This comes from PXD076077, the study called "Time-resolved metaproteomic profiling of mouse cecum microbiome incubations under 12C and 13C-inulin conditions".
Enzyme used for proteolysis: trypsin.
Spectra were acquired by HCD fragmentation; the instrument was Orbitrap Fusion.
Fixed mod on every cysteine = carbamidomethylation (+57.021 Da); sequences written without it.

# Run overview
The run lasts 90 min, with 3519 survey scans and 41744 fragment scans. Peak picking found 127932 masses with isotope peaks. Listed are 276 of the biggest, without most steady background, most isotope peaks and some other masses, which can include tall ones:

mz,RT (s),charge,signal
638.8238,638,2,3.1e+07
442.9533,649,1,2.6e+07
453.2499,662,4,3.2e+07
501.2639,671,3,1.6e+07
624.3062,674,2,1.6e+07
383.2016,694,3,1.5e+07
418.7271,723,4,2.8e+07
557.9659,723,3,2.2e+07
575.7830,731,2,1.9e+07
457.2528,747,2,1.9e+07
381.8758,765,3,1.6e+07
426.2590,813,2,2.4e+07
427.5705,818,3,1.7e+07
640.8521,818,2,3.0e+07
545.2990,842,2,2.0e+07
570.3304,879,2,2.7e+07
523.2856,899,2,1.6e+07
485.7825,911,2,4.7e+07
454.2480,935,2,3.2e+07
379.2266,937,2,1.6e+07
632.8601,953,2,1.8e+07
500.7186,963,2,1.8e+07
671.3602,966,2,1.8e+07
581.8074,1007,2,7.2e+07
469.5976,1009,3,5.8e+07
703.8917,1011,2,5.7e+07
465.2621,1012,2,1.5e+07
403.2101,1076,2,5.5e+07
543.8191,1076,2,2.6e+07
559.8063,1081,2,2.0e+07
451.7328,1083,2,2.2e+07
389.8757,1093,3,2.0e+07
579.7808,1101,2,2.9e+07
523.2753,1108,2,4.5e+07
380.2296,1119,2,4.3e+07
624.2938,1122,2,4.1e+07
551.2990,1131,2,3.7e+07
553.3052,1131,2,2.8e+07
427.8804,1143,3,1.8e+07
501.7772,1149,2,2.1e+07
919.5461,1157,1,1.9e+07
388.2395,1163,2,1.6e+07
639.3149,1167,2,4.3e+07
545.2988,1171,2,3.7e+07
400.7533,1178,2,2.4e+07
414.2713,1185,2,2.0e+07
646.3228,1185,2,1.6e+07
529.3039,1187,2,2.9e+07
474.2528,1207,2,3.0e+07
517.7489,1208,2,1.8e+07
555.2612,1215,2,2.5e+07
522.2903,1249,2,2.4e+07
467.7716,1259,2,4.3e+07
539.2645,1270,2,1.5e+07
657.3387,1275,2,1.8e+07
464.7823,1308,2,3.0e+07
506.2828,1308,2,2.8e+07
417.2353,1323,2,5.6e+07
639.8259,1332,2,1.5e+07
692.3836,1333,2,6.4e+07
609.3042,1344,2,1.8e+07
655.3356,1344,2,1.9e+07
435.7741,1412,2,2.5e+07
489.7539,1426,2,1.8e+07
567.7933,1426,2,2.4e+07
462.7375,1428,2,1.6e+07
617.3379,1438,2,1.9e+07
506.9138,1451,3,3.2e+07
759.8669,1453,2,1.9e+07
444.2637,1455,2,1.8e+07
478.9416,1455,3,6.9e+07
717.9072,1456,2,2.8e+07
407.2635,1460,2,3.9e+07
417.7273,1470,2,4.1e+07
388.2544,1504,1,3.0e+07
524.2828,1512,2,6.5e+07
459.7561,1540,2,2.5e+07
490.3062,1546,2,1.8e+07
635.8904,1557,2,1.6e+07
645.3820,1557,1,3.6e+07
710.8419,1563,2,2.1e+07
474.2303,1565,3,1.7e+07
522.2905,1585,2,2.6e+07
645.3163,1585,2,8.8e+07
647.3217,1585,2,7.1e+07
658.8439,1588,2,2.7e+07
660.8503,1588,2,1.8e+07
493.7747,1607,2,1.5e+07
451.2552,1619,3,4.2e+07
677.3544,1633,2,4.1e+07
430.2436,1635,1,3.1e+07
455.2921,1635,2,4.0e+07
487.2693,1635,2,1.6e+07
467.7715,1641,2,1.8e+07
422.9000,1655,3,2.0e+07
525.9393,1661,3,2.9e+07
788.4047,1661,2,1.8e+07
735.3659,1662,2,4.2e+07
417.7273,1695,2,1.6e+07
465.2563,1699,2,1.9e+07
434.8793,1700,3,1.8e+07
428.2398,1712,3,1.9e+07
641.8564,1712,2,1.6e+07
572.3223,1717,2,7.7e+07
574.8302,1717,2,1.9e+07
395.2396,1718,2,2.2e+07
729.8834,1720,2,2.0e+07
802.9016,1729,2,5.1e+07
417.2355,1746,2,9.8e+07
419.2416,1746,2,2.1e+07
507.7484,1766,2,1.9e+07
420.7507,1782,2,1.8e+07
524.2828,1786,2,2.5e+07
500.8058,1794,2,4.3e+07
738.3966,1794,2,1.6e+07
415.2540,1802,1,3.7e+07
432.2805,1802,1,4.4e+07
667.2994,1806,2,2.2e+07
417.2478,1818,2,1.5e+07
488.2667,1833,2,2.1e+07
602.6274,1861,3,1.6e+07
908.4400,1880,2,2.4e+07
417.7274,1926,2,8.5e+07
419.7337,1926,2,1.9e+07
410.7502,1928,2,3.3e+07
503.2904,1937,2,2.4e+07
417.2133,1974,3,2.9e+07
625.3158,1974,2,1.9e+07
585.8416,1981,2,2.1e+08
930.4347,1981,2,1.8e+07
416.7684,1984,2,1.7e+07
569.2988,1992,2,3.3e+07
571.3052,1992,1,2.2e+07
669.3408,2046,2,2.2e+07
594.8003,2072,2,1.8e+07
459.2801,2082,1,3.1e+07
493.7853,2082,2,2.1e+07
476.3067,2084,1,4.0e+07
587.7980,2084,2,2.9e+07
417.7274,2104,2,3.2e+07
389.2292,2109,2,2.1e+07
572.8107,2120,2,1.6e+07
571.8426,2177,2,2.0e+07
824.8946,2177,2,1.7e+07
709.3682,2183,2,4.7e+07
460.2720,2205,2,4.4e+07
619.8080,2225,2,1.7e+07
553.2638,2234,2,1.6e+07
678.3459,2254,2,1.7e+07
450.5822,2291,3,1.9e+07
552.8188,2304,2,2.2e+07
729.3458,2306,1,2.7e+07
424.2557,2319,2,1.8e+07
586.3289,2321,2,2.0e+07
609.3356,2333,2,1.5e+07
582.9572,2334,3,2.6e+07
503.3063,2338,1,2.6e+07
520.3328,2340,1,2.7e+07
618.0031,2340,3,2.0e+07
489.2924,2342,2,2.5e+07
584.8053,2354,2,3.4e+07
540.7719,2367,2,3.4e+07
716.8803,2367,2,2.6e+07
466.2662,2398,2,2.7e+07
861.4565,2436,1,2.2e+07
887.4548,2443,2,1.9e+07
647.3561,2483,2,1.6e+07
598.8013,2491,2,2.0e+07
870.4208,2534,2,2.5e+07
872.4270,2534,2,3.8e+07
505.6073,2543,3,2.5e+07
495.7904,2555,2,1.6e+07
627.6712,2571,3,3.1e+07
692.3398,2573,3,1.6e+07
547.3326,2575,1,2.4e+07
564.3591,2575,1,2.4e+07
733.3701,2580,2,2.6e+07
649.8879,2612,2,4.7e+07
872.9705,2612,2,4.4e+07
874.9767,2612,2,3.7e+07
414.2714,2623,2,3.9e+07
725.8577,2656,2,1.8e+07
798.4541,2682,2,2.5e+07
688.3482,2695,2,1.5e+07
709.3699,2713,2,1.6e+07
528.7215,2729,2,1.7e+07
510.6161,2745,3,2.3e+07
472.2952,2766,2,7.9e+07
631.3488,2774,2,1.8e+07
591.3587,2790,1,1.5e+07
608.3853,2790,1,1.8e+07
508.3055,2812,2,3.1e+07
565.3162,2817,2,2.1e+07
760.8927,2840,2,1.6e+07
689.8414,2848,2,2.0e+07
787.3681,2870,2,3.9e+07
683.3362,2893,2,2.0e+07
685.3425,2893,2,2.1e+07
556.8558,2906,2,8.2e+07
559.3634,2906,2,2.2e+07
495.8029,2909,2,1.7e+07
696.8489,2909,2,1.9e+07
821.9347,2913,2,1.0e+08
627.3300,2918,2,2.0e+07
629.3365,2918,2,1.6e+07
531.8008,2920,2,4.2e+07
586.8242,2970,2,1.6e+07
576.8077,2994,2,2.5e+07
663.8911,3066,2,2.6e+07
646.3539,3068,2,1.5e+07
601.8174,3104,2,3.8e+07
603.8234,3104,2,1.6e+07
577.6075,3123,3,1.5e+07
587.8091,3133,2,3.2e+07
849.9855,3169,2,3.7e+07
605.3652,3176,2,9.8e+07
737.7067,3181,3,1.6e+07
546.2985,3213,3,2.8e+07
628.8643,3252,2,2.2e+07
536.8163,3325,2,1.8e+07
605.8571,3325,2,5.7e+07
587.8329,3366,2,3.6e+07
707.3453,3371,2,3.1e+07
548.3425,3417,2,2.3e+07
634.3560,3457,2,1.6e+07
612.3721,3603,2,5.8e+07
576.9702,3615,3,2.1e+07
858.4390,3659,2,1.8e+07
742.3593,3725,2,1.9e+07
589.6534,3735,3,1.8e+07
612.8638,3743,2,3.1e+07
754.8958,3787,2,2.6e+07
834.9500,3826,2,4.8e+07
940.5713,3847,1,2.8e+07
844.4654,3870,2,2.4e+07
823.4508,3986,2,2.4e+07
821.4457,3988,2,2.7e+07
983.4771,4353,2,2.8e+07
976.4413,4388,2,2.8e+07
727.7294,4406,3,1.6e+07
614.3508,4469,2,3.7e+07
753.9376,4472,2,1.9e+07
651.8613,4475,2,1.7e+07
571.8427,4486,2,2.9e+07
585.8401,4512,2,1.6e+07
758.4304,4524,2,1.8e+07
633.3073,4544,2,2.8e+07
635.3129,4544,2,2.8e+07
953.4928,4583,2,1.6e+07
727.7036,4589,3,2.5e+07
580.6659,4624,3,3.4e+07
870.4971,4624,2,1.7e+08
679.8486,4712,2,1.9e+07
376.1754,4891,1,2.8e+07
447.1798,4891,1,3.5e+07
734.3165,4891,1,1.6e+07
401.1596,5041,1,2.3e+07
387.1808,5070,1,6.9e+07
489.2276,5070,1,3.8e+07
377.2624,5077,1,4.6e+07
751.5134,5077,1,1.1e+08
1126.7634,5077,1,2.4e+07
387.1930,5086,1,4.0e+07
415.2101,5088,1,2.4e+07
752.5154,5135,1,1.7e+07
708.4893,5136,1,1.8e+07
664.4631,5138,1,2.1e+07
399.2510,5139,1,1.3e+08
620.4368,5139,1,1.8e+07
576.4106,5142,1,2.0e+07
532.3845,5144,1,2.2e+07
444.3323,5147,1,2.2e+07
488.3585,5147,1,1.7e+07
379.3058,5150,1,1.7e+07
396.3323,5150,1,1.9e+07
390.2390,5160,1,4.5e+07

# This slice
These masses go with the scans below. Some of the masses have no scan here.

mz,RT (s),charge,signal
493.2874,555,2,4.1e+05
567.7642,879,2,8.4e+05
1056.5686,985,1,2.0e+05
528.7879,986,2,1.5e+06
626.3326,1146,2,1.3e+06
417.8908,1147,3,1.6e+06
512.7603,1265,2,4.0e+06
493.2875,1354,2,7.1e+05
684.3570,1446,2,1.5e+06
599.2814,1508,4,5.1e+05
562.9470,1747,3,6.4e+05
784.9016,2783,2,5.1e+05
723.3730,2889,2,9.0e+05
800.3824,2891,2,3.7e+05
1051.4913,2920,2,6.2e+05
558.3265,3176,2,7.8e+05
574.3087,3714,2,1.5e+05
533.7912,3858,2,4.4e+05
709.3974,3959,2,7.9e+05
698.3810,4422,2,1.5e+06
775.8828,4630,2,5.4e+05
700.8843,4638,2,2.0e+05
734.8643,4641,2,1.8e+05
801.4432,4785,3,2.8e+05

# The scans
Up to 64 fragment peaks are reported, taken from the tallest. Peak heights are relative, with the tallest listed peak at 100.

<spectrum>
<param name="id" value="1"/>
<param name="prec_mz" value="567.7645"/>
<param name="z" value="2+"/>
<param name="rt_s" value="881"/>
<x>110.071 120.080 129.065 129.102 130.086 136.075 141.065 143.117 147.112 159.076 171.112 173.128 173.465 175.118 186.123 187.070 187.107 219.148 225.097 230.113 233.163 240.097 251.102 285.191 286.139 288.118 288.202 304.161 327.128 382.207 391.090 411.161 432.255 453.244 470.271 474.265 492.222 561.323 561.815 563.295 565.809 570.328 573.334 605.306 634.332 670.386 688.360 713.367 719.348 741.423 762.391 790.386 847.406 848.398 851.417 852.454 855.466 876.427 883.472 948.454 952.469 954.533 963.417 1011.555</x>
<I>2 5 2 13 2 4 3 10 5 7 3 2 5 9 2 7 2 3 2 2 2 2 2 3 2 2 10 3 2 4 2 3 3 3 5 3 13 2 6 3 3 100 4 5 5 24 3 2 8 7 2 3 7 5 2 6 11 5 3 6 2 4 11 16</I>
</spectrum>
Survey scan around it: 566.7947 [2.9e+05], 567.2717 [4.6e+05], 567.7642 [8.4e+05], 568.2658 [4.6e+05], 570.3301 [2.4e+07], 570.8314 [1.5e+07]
Rank 1: GETGANLGMER
Confidence: 0.99
Could also be: -
Marked peaks:
a2	159.076
y1	175.118
b2	187.070
b3	288.118
y2	304.161
b4-H2O	327.128
y4	492.222
y5	605.306
y6	719.348
y7	790.386
y8	847.406
y9	948.454
Probable co-eluting peptide: EQNGAAMSLGR (2+, m/z 567.27): y4 432.255, y5 563.295, y6 634.332, y8 762.391

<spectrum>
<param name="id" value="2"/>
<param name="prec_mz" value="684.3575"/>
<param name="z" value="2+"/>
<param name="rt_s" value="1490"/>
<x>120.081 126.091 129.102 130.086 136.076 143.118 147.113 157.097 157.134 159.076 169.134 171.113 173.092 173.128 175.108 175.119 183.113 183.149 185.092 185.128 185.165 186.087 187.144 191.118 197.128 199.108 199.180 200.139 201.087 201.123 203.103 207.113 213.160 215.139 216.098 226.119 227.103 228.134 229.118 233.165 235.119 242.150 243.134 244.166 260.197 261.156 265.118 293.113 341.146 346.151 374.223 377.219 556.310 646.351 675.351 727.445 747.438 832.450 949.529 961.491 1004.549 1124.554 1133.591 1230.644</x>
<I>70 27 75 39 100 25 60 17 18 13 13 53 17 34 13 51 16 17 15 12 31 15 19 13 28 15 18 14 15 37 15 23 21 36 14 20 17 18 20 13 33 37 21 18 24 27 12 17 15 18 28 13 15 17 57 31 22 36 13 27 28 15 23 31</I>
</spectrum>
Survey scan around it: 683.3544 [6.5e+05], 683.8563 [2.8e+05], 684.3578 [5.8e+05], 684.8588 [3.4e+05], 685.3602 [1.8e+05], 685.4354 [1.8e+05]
Rank 1: HPENYPQLTIR
Confidence: 0.80
Could also be: -
Marked peaks:
imm. Y	136.076
y1	175.119
b2	235.119
int. PEN	341.146
b3-H2O	346.151
precursor-H2O 2+	675.351
y6	727.445
y8	1004.549
y9	1133.591
y10	1230.644

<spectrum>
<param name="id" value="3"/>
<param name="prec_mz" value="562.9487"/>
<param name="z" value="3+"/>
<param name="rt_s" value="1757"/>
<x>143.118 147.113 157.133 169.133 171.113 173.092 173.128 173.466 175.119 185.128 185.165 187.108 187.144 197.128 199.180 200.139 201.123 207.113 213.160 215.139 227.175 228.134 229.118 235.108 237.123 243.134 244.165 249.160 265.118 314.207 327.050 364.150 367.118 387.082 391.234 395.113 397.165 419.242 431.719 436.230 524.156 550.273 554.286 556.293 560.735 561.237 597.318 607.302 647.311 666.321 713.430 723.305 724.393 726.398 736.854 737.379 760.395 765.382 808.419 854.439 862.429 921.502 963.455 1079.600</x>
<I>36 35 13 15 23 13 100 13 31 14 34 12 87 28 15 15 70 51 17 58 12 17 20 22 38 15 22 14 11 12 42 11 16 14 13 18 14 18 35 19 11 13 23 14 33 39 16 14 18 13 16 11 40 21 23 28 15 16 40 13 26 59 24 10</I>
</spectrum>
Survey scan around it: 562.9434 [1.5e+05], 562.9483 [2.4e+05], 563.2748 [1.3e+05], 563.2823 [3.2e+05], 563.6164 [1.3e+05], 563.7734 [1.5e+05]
Rank 1: TIVCHLGN(+0.98)GASVCAVK
Confidence: 0.45
Could also be: -
Marked peaks:
y1	147.113
a2	187.144
b2-H2O	197.128
b2	215.139
b3	314.207
int. VCH	397.165
y12 2+	607.302
y14 2+	736.854
y10	963.455

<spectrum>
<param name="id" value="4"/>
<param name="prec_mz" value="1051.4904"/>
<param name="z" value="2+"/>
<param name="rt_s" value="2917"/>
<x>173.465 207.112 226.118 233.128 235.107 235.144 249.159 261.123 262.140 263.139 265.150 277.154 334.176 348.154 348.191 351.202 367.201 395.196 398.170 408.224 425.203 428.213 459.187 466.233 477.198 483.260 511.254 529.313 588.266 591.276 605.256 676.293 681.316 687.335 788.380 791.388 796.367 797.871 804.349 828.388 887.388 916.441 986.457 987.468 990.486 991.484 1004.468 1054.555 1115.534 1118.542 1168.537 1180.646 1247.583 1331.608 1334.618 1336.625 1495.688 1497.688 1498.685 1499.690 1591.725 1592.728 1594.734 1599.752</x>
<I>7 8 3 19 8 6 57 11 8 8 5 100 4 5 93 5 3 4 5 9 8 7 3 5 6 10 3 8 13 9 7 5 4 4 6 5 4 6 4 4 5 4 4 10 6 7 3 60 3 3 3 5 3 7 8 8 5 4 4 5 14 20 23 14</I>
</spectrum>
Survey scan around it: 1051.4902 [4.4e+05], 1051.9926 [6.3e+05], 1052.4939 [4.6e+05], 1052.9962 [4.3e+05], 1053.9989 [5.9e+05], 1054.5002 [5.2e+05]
Rank 1: LYAYPYSEQAQTVYYDK
Confidence: 0.99
Could also be: -
Marked peaks:
int. YA-CO	207.112
int. YP-CO	233.128
int. YA	235.107
int. VY-CO	235.144
a2	249.159
int. YP	261.123
y2	262.140
int. VY	263.139
b2	277.154
int. PYS	348.154
b3	348.191
int. YAY	398.170
y3	425.203
int. PYSE	477.198
a4	483.260
b4	511.254
y4	588.266
int. PYSEQ	605.256
int. PYSEQA	676.293
y5	687.335
y6	788.380
y13 2+	796.367
y7	916.441
y8	987.468
y9	1115.534
b10-H2O	1168.537
y11	1331.608
b13-NH3	1497.688
b13-NH3 iso1	1498.685
b13-NH3 iso2	1499.690
y13	1591.725
y13 iso1	1592.728

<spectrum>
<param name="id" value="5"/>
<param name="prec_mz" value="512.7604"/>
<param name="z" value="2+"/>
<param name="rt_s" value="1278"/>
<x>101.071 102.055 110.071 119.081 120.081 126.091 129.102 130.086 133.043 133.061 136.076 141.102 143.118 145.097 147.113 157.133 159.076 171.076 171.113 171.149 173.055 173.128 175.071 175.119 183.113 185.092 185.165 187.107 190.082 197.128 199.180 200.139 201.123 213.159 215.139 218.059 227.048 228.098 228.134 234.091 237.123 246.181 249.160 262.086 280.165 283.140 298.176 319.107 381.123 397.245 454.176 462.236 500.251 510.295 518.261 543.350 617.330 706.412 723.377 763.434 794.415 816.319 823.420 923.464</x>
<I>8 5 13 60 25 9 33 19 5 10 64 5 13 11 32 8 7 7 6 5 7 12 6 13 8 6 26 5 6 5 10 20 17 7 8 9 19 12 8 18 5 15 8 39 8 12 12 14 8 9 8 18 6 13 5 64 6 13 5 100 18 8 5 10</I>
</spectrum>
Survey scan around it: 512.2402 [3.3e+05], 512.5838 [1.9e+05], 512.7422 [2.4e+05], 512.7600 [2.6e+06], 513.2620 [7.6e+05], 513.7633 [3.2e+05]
Rank 1: TCGLGFELK
Confidence: 0.95
Could also be: -
Marked peaks:
imm. E	102.055
imm. F	120.081
y1-H2O	129.102
y1-NH3	130.086
imm. C(cam)	133.043
y1	147.113
int. GLG	228.134
a2	234.091
b2	262.086
b3	319.107
y8 2+	462.236
y6	706.412
y7	763.434
y8	923.464

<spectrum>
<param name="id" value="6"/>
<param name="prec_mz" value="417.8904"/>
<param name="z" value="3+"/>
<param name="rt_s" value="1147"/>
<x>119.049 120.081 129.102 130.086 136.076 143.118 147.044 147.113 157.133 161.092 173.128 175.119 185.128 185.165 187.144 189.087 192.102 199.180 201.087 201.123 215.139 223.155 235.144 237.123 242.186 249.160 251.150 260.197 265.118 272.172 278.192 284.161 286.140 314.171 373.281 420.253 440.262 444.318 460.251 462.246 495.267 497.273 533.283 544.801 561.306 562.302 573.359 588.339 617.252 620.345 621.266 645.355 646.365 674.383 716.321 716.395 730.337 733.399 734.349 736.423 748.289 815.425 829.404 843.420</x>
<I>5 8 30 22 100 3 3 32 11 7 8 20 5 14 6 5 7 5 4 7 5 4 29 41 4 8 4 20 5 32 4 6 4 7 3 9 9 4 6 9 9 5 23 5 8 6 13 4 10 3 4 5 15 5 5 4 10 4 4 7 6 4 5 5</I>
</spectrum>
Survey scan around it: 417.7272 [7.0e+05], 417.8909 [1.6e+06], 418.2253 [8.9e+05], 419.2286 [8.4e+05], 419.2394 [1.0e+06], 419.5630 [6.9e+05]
Rank 1: YVTDRDEILK
Confidence: 0.98
Could also be: -
Marked peaks:
y1-H2O	129.102
y1-NH3	130.086
imm. Y	136.076
y1	147.113
y3 2+	187.144
a2	235.144
y2-H2O	242.186
y2	260.197
y3	373.281
y8 2+	495.267
y9 2+	544.801

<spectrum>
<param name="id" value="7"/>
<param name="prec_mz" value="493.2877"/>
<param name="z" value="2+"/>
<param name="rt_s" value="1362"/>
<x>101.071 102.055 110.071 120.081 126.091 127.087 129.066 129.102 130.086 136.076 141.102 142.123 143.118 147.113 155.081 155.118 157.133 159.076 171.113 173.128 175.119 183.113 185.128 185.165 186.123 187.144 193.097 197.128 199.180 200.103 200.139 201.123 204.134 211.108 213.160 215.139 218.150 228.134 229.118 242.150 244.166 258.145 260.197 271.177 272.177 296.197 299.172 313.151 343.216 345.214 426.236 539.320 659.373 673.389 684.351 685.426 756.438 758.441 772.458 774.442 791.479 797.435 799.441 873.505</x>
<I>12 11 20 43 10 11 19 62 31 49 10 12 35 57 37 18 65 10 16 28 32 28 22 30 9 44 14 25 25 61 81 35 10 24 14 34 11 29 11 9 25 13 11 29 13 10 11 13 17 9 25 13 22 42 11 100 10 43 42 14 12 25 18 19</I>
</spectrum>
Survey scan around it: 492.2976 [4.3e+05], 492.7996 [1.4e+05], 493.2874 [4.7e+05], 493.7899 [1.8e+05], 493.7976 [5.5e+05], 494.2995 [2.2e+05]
Rank 1: NIVAAGIAEK
Confidence: 0.55
Could also be: NIVAAGLAEK 0.30
Marked peaks (first sequence):
imm. E	102.055
y1-H2O	129.102
y1-NH3	130.086
y1	147.113
a2	200.139
b2-NH3	211.108
b2	228.134
y2-H2O	258.145
y7	659.373
y8	758.441

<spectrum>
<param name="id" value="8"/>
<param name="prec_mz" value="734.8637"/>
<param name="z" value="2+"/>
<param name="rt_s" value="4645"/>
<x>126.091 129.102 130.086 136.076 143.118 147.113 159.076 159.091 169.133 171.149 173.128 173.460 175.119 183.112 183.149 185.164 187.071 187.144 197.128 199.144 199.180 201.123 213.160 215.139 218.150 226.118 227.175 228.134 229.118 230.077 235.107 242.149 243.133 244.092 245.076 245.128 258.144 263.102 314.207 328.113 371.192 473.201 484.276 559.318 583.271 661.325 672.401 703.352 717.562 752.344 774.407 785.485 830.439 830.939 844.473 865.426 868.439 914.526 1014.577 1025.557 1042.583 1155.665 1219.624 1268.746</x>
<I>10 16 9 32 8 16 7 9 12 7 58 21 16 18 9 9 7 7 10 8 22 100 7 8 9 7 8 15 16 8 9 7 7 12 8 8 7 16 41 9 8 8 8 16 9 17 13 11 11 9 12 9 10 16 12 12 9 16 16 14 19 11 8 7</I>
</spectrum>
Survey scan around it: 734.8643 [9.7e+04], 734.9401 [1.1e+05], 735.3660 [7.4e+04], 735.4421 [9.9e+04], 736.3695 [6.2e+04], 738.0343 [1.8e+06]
Rank 1: EVFDLLDDFVEK
Confidence: 0.90
Could also be: -
Marked peaks:
y1-H2O	129.102
y1-NH3	130.086
y1	147.113
a2	201.123
b2	229.118
y2-H2O	258.144
b4-H2O	473.201
y11-H2O 2+	661.325
y6	752.344
y7	865.426

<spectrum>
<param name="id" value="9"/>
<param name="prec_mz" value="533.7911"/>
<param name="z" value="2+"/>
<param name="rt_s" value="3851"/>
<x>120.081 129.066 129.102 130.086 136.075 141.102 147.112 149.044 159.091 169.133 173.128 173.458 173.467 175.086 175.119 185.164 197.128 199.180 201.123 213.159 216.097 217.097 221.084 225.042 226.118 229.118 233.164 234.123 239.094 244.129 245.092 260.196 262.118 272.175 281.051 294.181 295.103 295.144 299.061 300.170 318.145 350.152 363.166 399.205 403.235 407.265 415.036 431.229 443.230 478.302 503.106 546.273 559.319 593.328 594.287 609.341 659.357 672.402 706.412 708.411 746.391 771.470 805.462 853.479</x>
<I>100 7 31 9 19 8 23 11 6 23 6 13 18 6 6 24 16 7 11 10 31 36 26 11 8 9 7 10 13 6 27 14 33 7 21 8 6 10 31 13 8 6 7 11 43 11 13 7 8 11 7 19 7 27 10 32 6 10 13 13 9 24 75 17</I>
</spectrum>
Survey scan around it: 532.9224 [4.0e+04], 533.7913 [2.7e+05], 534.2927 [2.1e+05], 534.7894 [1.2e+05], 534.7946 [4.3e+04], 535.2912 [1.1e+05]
Rank 1: FNPVMAFIK
Confidence: 0.99
Could also be: -
Marked peaks:
imm. F	120.081
y1-H2O	129.102
y1-NH3	130.086
y1	147.112
a2	234.123
b2-NH3	245.092
y2	260.196
b2	262.118
int. MAF	350.152
int. PVMA	399.205
y7 2+	403.235
y3	407.265
y4	478.302
int. PVMAF	546.273
y5	609.341
int. PVMAFI	659.357
y6	708.411
y7	805.462

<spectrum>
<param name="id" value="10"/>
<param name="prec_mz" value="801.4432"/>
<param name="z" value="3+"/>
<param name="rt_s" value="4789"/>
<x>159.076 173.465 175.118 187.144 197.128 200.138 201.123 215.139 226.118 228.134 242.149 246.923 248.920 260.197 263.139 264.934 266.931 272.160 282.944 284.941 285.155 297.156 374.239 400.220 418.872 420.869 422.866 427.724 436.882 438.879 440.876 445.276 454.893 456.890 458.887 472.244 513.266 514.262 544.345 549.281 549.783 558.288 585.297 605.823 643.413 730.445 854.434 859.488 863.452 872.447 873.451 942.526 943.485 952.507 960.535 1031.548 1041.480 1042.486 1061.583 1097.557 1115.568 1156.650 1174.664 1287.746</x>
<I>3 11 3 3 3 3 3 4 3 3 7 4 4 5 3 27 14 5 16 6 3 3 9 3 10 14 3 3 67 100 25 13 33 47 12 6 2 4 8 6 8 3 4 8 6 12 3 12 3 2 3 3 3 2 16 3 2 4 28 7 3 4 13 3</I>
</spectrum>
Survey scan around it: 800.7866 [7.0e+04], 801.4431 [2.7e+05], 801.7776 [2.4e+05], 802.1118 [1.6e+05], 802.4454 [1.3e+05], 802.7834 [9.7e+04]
Rank 1: SALQNATSVAATLLTTESVVANIK
Confidence: 0.99
Could also be: -
Marked peaks:
b2	159.076
int. VAA	242.149
y2	260.197
b3	272.160
int. VAN	285.155
y3	374.239
b4	400.220
y4	445.276
b5	514.262
y5	544.345
b6	585.297
y6	643.413
y7	730.445
b9-H2O	854.434
y8	859.488
b9	872.447
b9 iso1	873.451
y9-H2O	942.526
b10	943.485
y9	960.535
y10	1061.583
b12-H2O	1097.557
b12	1115.568
y11-H2O	1156.650
y11	1174.664
y12	1287.746

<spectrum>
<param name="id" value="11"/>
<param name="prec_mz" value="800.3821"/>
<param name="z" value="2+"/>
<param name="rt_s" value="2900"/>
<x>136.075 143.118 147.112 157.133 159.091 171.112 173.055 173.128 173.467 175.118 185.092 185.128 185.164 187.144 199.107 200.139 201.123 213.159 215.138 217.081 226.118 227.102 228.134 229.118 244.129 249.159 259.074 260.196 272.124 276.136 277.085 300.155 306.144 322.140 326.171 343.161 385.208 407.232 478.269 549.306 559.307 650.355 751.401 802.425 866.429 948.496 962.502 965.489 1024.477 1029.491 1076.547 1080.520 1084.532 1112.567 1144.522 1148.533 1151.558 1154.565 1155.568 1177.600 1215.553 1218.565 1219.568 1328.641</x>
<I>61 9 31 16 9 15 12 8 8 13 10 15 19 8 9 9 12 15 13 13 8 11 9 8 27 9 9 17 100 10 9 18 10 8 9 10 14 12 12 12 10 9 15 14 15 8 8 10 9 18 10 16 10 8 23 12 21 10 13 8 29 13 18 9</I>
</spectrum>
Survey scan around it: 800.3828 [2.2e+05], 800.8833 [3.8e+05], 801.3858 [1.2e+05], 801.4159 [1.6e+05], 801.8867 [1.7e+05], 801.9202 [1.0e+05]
Rank 1: DGVIADYDTTAAM(+15.99)LK
Confidence: 0.99
Could also be: -
Marked peaks:
imm. Y	136.075
y1	147.112
int. IA-CO	157.133
b2	173.055
int. IA	185.128
int. VI-CO	185.164
int. VI	213.159
int. DT	217.081
a3	244.129
y2	260.196
b3	272.124
int. IAD	300.155
b4	385.208
y3	407.232
y4	478.269
y5	549.306
y6	650.355
y7	751.401
y8-CH4SO	802.425
y8	866.429
y9-CH4SO	965.489
y9	1029.491
y10-CH4SO	1080.520
y10	1144.522
y11-CH4SO	1151.558
y11	1215.553
y12	1328.641

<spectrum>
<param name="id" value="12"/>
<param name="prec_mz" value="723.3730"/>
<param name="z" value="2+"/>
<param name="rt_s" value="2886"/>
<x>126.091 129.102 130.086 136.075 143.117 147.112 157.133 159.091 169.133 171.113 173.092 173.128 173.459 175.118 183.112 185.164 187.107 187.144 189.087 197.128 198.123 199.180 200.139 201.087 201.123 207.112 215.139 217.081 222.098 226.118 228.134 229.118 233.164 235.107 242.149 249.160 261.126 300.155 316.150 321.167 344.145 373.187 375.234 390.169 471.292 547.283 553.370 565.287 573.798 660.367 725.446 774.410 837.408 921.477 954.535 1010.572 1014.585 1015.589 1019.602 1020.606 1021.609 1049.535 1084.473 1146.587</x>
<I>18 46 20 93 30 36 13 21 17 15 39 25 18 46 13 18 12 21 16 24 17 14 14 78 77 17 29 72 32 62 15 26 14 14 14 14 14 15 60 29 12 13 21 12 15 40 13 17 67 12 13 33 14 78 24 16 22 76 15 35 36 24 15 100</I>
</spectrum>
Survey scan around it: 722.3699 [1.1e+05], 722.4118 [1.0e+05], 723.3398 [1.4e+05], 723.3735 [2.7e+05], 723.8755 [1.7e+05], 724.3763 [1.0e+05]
Rank 1: AEVPQFNIGDTVR
Confidence: 0.99
Could also be: -
Marked peaks:
a2	173.092
y1	175.118
b2	201.087
b3	300.155
int. DTV	316.150
int. PQF	373.187
y3	375.234
y5	547.283
y10-NH3 2+	565.287
y10 2+	573.798
y6	660.367
y7	774.410
y8	921.477
y9	1049.535
y10	1146.587

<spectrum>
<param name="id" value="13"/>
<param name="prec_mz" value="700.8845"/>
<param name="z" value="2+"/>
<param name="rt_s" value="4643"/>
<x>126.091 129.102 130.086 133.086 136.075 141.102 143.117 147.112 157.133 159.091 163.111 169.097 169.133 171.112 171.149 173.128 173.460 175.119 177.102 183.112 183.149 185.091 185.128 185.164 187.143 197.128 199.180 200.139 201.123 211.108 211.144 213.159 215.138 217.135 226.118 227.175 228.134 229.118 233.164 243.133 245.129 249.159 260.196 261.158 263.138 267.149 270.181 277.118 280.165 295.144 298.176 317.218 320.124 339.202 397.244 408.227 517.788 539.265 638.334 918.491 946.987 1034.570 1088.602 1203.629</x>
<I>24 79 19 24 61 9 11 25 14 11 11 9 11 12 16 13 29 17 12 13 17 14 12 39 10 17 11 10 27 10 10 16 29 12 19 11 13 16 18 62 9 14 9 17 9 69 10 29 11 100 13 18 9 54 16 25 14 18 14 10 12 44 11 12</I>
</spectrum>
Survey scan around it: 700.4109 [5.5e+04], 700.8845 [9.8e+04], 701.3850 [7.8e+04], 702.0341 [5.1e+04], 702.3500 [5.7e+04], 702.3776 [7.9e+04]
Rank 1: (-17.03)-QVGVPSIVVFMNK
Confidence: 0.90
Could also be: -
Marked peaks:
y1-H2O	129.102
y1-NH3	130.086
y1	147.112
a2	183.112
b2	211.108
y2	261.158
y9 2+	517.788
y4	539.265
y5	638.334
y9	1034.570

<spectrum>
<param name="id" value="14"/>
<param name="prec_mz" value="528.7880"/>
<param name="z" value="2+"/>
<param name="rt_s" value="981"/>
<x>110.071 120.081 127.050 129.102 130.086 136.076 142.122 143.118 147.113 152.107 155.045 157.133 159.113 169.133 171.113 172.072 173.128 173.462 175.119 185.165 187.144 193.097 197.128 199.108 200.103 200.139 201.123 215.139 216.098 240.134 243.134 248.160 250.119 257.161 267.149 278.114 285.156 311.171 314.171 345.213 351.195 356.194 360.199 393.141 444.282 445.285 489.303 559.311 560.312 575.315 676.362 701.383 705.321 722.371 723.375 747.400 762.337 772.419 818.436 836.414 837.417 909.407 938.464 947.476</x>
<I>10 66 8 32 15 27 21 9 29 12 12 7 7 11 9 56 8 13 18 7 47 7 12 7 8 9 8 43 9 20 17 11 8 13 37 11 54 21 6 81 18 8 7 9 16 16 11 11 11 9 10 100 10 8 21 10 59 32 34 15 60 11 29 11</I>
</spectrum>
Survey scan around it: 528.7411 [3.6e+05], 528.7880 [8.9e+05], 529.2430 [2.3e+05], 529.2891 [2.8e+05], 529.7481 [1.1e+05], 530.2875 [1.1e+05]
Rank 1: GNLAPDGSVVK
Confidence: 0.99
Could also be: -
Marked peaks:
y1-H2O	129.102
y1-NH3	130.086
y1	147.113
b2-NH3	155.045
b2	172.072
a3	257.161
b3	285.156
y7 2+	351.195
b4	356.194
y5	489.303
y7	701.383
y8	772.419

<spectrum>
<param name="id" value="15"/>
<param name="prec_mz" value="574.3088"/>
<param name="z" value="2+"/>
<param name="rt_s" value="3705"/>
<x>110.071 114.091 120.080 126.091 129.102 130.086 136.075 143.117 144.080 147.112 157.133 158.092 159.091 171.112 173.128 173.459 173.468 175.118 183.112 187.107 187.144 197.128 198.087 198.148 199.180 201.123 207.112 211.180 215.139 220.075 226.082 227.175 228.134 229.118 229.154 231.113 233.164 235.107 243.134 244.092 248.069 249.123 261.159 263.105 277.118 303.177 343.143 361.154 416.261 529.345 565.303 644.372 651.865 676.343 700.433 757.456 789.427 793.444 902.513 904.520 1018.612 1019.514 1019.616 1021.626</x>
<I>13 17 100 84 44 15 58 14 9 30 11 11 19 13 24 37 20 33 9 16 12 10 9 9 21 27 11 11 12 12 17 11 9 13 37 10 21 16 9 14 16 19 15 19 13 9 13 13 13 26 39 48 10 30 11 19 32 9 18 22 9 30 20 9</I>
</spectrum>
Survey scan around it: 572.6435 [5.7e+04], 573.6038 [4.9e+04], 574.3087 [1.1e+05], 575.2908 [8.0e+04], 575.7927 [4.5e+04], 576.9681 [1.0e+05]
Rank 1: QDFIDLLQR
Confidence: 0.99
Could also be: -
Marked peaks:
imm. F	120.080
y1-NH3	158.092
y1	175.118
b2-H2O	226.082
b2	244.092
y2	303.177
y3	416.261
y4	529.345
precursor-H2O 2+	565.303
y5	644.372
y6	757.456
y7	904.520

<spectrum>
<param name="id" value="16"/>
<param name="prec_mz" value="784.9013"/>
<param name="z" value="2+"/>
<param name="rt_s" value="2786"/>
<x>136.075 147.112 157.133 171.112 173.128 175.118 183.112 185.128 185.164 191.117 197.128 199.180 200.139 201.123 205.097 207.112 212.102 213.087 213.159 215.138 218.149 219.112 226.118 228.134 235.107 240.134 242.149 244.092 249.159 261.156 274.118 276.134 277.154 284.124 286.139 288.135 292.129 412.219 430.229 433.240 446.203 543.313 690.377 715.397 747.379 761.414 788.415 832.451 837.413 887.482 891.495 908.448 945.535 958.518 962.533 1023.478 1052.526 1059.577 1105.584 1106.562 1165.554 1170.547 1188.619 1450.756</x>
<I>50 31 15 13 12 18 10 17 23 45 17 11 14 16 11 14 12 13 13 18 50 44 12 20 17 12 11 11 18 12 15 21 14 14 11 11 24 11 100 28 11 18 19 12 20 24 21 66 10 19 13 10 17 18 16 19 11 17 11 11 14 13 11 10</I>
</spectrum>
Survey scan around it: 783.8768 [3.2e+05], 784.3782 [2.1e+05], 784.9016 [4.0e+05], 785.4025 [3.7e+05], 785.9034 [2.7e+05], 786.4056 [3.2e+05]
Rank 1: FAGTSFATATALPDAK
Confidence: 0.99
Could also be: -
Marked peaks:
y1	147.112
a2	191.117
y2-H2O	200.139
y2-NH3	201.123
y2	218.149
b2	219.112
b3	276.134
int. PDA	284.124
y4-H2O	412.219
y4	430.229
b5-H2O	446.203
y5	543.313
y7	715.397
y9	887.482
y10	958.518
y11	1105.584

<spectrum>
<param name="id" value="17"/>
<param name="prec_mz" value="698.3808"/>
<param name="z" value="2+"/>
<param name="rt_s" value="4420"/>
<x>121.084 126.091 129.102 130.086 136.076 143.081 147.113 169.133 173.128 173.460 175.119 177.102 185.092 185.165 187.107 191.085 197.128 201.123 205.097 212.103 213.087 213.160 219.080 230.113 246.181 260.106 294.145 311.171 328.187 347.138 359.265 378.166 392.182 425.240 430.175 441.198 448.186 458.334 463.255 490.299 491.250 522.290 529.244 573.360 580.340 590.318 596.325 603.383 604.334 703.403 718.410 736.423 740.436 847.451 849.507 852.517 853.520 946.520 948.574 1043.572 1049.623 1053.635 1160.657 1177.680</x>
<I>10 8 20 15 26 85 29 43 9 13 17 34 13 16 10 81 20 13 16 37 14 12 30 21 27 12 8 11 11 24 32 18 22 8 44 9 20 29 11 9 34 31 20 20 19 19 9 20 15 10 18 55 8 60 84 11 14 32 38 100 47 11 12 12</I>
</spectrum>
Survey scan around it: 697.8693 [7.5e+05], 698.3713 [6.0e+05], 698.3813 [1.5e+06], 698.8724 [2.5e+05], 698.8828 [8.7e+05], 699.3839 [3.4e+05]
Rank 1: SMQTVIYDVLVK
Confidence: 0.99
Could also be: -
Marked peaks:
y1-H2O	129.102
y1-NH3	130.086
imm. Y	136.076
y1	147.113
int. TV-CO	173.128
int. VI-CO	185.165
a2	191.085
int. TV	201.123
int. QT-H2O	212.103
int. VI	213.160
b2	219.080
int. QT	230.113
y2	246.181
int. MQ	260.106
int. DVL	328.187
b3	347.138
y3	359.265
int. YDV	378.166
int. IYD	392.182
b4-H2O	430.175
b4	448.186
y4	458.334
int. VIYD	491.250
b5-H2O	529.244
y5	573.360
y10-H2O 2+	580.340
y6-H2O	718.410
y6	736.423
y7	849.507
y8	948.574
y9	1049.623
y10-NH3	1160.657
y10	1177.680

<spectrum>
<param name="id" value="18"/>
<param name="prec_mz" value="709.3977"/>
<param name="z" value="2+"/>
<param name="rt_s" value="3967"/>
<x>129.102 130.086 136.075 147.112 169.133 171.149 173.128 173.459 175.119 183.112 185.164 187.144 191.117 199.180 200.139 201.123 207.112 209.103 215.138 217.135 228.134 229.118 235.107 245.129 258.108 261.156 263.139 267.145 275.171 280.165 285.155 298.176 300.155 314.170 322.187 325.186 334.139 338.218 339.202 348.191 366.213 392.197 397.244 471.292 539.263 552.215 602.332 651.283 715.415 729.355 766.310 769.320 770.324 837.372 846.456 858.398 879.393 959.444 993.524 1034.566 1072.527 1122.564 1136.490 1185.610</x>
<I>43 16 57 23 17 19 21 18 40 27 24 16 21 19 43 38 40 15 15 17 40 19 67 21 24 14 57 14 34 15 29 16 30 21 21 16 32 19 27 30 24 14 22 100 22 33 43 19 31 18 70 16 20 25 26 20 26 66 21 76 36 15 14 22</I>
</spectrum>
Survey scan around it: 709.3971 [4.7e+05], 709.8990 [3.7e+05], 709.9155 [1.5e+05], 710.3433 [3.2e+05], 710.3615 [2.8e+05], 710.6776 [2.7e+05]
Relative to scan 13, this peptide measures about 17.03 Da heavier. Recurring here: scan 13's y1, y2, y4 and y9. Shifted by that mass: scan 13's b2 to 228.134.
Rank 1: QVGVPSIVVFMNK
Confidence: 0.99
Could also be: -
Marked peaks:
y1-H2O	129.102
y1-NH3	130.086
y1	147.112
a2	200.139
b2	228.134
y2	261.156
b3-H2O	267.145
b3	285.155
b4-H2O	366.213
y3	392.197
y4	539.263
y9	1034.566

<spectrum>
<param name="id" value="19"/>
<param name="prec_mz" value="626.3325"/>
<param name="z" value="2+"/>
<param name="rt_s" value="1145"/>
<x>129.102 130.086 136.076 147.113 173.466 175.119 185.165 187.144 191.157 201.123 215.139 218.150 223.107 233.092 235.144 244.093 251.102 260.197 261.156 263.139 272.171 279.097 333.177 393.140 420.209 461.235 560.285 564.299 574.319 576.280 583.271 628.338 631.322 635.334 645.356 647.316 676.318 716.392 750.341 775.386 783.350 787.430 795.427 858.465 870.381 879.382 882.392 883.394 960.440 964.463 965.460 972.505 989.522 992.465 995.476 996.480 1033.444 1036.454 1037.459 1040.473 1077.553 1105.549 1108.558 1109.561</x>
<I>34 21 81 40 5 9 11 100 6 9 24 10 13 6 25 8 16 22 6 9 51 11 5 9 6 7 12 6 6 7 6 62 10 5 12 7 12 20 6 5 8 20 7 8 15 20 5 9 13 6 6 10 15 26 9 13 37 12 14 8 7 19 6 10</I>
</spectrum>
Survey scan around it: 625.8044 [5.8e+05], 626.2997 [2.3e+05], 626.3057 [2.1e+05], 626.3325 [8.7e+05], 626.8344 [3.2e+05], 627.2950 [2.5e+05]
Rank 1: YVTDRDEILK
Confidence: 0.98
Could also be: -
Marked peaks:
y1-H2O	129.102
y1-NH3	130.086
imm. Y	136.076
y1	147.113
a2	235.144
y2	260.197
b2	263.139
b6	750.341
b7	879.382
y8-NH3	972.505
y8	989.522
b8	992.465
a9	1077.553
b9	1105.549

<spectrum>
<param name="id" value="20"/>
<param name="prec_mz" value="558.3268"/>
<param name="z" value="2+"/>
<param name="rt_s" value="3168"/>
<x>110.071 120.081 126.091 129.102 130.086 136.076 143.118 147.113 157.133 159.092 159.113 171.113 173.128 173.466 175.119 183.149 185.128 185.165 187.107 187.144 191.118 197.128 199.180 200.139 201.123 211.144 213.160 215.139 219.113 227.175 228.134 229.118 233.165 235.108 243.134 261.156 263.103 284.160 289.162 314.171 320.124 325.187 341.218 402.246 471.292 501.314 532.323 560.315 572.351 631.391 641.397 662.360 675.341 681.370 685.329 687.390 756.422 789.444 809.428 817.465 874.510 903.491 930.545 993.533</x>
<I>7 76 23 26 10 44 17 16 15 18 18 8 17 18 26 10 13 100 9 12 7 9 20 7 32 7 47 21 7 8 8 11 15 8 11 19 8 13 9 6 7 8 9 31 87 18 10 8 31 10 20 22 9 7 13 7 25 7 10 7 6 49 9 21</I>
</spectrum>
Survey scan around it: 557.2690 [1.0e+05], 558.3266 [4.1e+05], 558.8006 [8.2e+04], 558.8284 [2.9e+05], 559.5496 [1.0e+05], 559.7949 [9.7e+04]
Rank 1: VLFDGIPLNK
Confidence: 0.99
Could also be: -
Marked peaks:
imm. F	120.081
y1-H2O	129.102
y1-NH3	130.086
y1	147.113
a2	185.165
b2	213.160
y2	261.156
int. FDG	320.124
int. PLN	325.187
y4	471.292
y6	641.397
y7	756.422
y8	903.491
Probable co-eluting peptide: VHYGLDYFDGTLNR (3+, m/z 557.27): y1 175.119, y2 289.162, y3 402.246, y5 560.315, y6 675.341, b6 685.329

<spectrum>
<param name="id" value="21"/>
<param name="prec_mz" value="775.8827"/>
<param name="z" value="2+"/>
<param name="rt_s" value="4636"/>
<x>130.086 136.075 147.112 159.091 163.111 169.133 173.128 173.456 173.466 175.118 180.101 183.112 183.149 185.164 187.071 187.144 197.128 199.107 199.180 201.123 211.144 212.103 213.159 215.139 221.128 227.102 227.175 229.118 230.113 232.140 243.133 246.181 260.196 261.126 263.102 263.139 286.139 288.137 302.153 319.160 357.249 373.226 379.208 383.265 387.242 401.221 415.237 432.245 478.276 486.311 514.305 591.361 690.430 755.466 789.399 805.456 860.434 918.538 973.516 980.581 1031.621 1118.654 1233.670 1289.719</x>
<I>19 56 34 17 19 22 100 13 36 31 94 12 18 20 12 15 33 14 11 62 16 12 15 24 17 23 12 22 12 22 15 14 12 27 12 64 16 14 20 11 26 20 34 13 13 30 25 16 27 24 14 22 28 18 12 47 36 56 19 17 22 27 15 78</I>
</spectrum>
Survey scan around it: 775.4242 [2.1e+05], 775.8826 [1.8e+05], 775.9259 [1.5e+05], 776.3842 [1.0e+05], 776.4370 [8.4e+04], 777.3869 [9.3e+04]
Rank 1: SLDDFIAEIDADVK
Confidence: 0.99
Could also be: -
Marked peaks:
y1-NH3	130.086
y1	147.112
a2	173.128
b2-H2O	183.112
b2	201.123
y2	246.181
y4	432.245
y7	789.399
y8	860.434
y9	973.516
Probable co-eluting peptide: LM(+15.99)GNSLLDVIVFGR (2+, m/z 775.42): y1 175.118, y2 232.140, b2 261.126, y3 379.208, y4 478.276, y5 591.361, y6 690.430, y7 805.456, y8 918.538, y9 1031.621, y10 1118.654, y12 1289.719

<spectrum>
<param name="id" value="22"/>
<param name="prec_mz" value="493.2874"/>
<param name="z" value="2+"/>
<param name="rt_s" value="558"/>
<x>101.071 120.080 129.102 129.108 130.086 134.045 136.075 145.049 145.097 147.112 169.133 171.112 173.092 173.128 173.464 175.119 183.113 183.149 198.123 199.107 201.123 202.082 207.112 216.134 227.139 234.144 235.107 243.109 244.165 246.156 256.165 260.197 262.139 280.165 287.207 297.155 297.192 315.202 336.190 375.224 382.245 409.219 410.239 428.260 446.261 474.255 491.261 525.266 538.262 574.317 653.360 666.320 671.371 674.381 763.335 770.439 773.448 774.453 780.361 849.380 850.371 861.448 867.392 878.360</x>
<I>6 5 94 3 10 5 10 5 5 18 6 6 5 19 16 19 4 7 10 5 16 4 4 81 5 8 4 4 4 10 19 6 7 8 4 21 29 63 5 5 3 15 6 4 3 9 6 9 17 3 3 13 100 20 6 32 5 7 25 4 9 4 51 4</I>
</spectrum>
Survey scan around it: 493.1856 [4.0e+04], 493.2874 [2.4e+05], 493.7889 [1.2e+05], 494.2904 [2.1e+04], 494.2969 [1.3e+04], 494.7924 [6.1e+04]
Rank 1: SKVPAQLDK
Confidence: 0.99
Could also be: -
Marked peaks:
imm. Q	101.071
y1-H2O	129.102
y1-NH3	130.086
y1	147.112
b2-H2O	198.123
b2-NH3	199.107
b2	216.134
y2	262.139
a3	287.207
int. PAQ	297.155
b3-H2O	297.192
b3	315.202
y6 2+	336.190
y3	375.224
int. PAQL	410.239
int. PAQLD	525.266
y5	574.317
y6-H2O	653.360
y6	671.371
y7	770.439

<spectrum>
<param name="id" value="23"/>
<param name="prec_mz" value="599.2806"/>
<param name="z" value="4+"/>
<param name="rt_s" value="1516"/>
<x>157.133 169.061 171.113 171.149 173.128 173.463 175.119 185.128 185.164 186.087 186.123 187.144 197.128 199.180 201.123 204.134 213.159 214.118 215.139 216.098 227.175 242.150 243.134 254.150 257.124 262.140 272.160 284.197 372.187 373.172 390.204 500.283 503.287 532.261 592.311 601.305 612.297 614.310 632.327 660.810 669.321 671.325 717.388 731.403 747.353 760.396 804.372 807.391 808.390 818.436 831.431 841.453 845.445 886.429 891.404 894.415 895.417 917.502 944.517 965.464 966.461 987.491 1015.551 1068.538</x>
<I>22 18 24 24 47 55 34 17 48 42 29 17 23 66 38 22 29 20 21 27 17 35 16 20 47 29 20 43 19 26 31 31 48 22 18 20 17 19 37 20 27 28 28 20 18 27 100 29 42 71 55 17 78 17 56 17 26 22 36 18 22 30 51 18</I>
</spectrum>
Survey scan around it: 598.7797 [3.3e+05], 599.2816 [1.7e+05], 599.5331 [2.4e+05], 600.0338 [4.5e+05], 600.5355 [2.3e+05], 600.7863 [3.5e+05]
Rank 1: IQHETDKEIENYSGDELQDK picked at isotope +3
Confidence: 0.99
Could also be: -
Marked peaks:
b2	242.150
y2	262.140
y3-H2O	372.187
y3-NH3	373.172
y4	503.287
b10 2+	612.297
y5-H2O	614.310
y5	632.327
b11-NH3 2+	660.810
b11 2+	669.321
y6	747.353
y7	804.372
y8	891.404

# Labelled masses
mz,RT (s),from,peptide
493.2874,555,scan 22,SKVPAQLDK
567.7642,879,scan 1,GETGANLGMER
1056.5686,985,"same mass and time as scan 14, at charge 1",GNLAPDGSVVK
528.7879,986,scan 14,GNLAPDGSVVK
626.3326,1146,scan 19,YVTDRDEILK
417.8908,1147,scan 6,YVTDRDEILK
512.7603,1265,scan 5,TCGLGFELK
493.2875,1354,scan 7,NIVAAGIAEK (I or L uncertain)
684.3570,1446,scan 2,HPENYPQLTIR (uncertain)
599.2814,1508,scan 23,IQHETDKEIENYSGDELQDK picked at isotope +3
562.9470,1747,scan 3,TIVCHLGN(+0.98)GASVCAVK (only a guess)
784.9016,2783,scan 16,FAGTSFATATALPDAK
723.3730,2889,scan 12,AEVPQFNIGDTVR
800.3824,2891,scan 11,DGVIADYDTTAAM(+15.99)LK
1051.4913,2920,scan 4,LYAYPYSEQAQTVYYDK
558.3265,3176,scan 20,VLFDGIPLNK
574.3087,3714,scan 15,QDFIDLLQR
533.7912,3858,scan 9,FNPVMAFIK
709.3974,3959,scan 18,QVGVPSIVVFMNK
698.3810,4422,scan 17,SMQTVIYDVLVK
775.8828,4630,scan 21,SLDDFIAEIDADVK
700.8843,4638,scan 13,(-17.03)-QVGVPSIVVFMNK
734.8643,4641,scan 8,EVFDLLDDFVEK
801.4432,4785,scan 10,SALQNATSVAATLLTTESVVANIK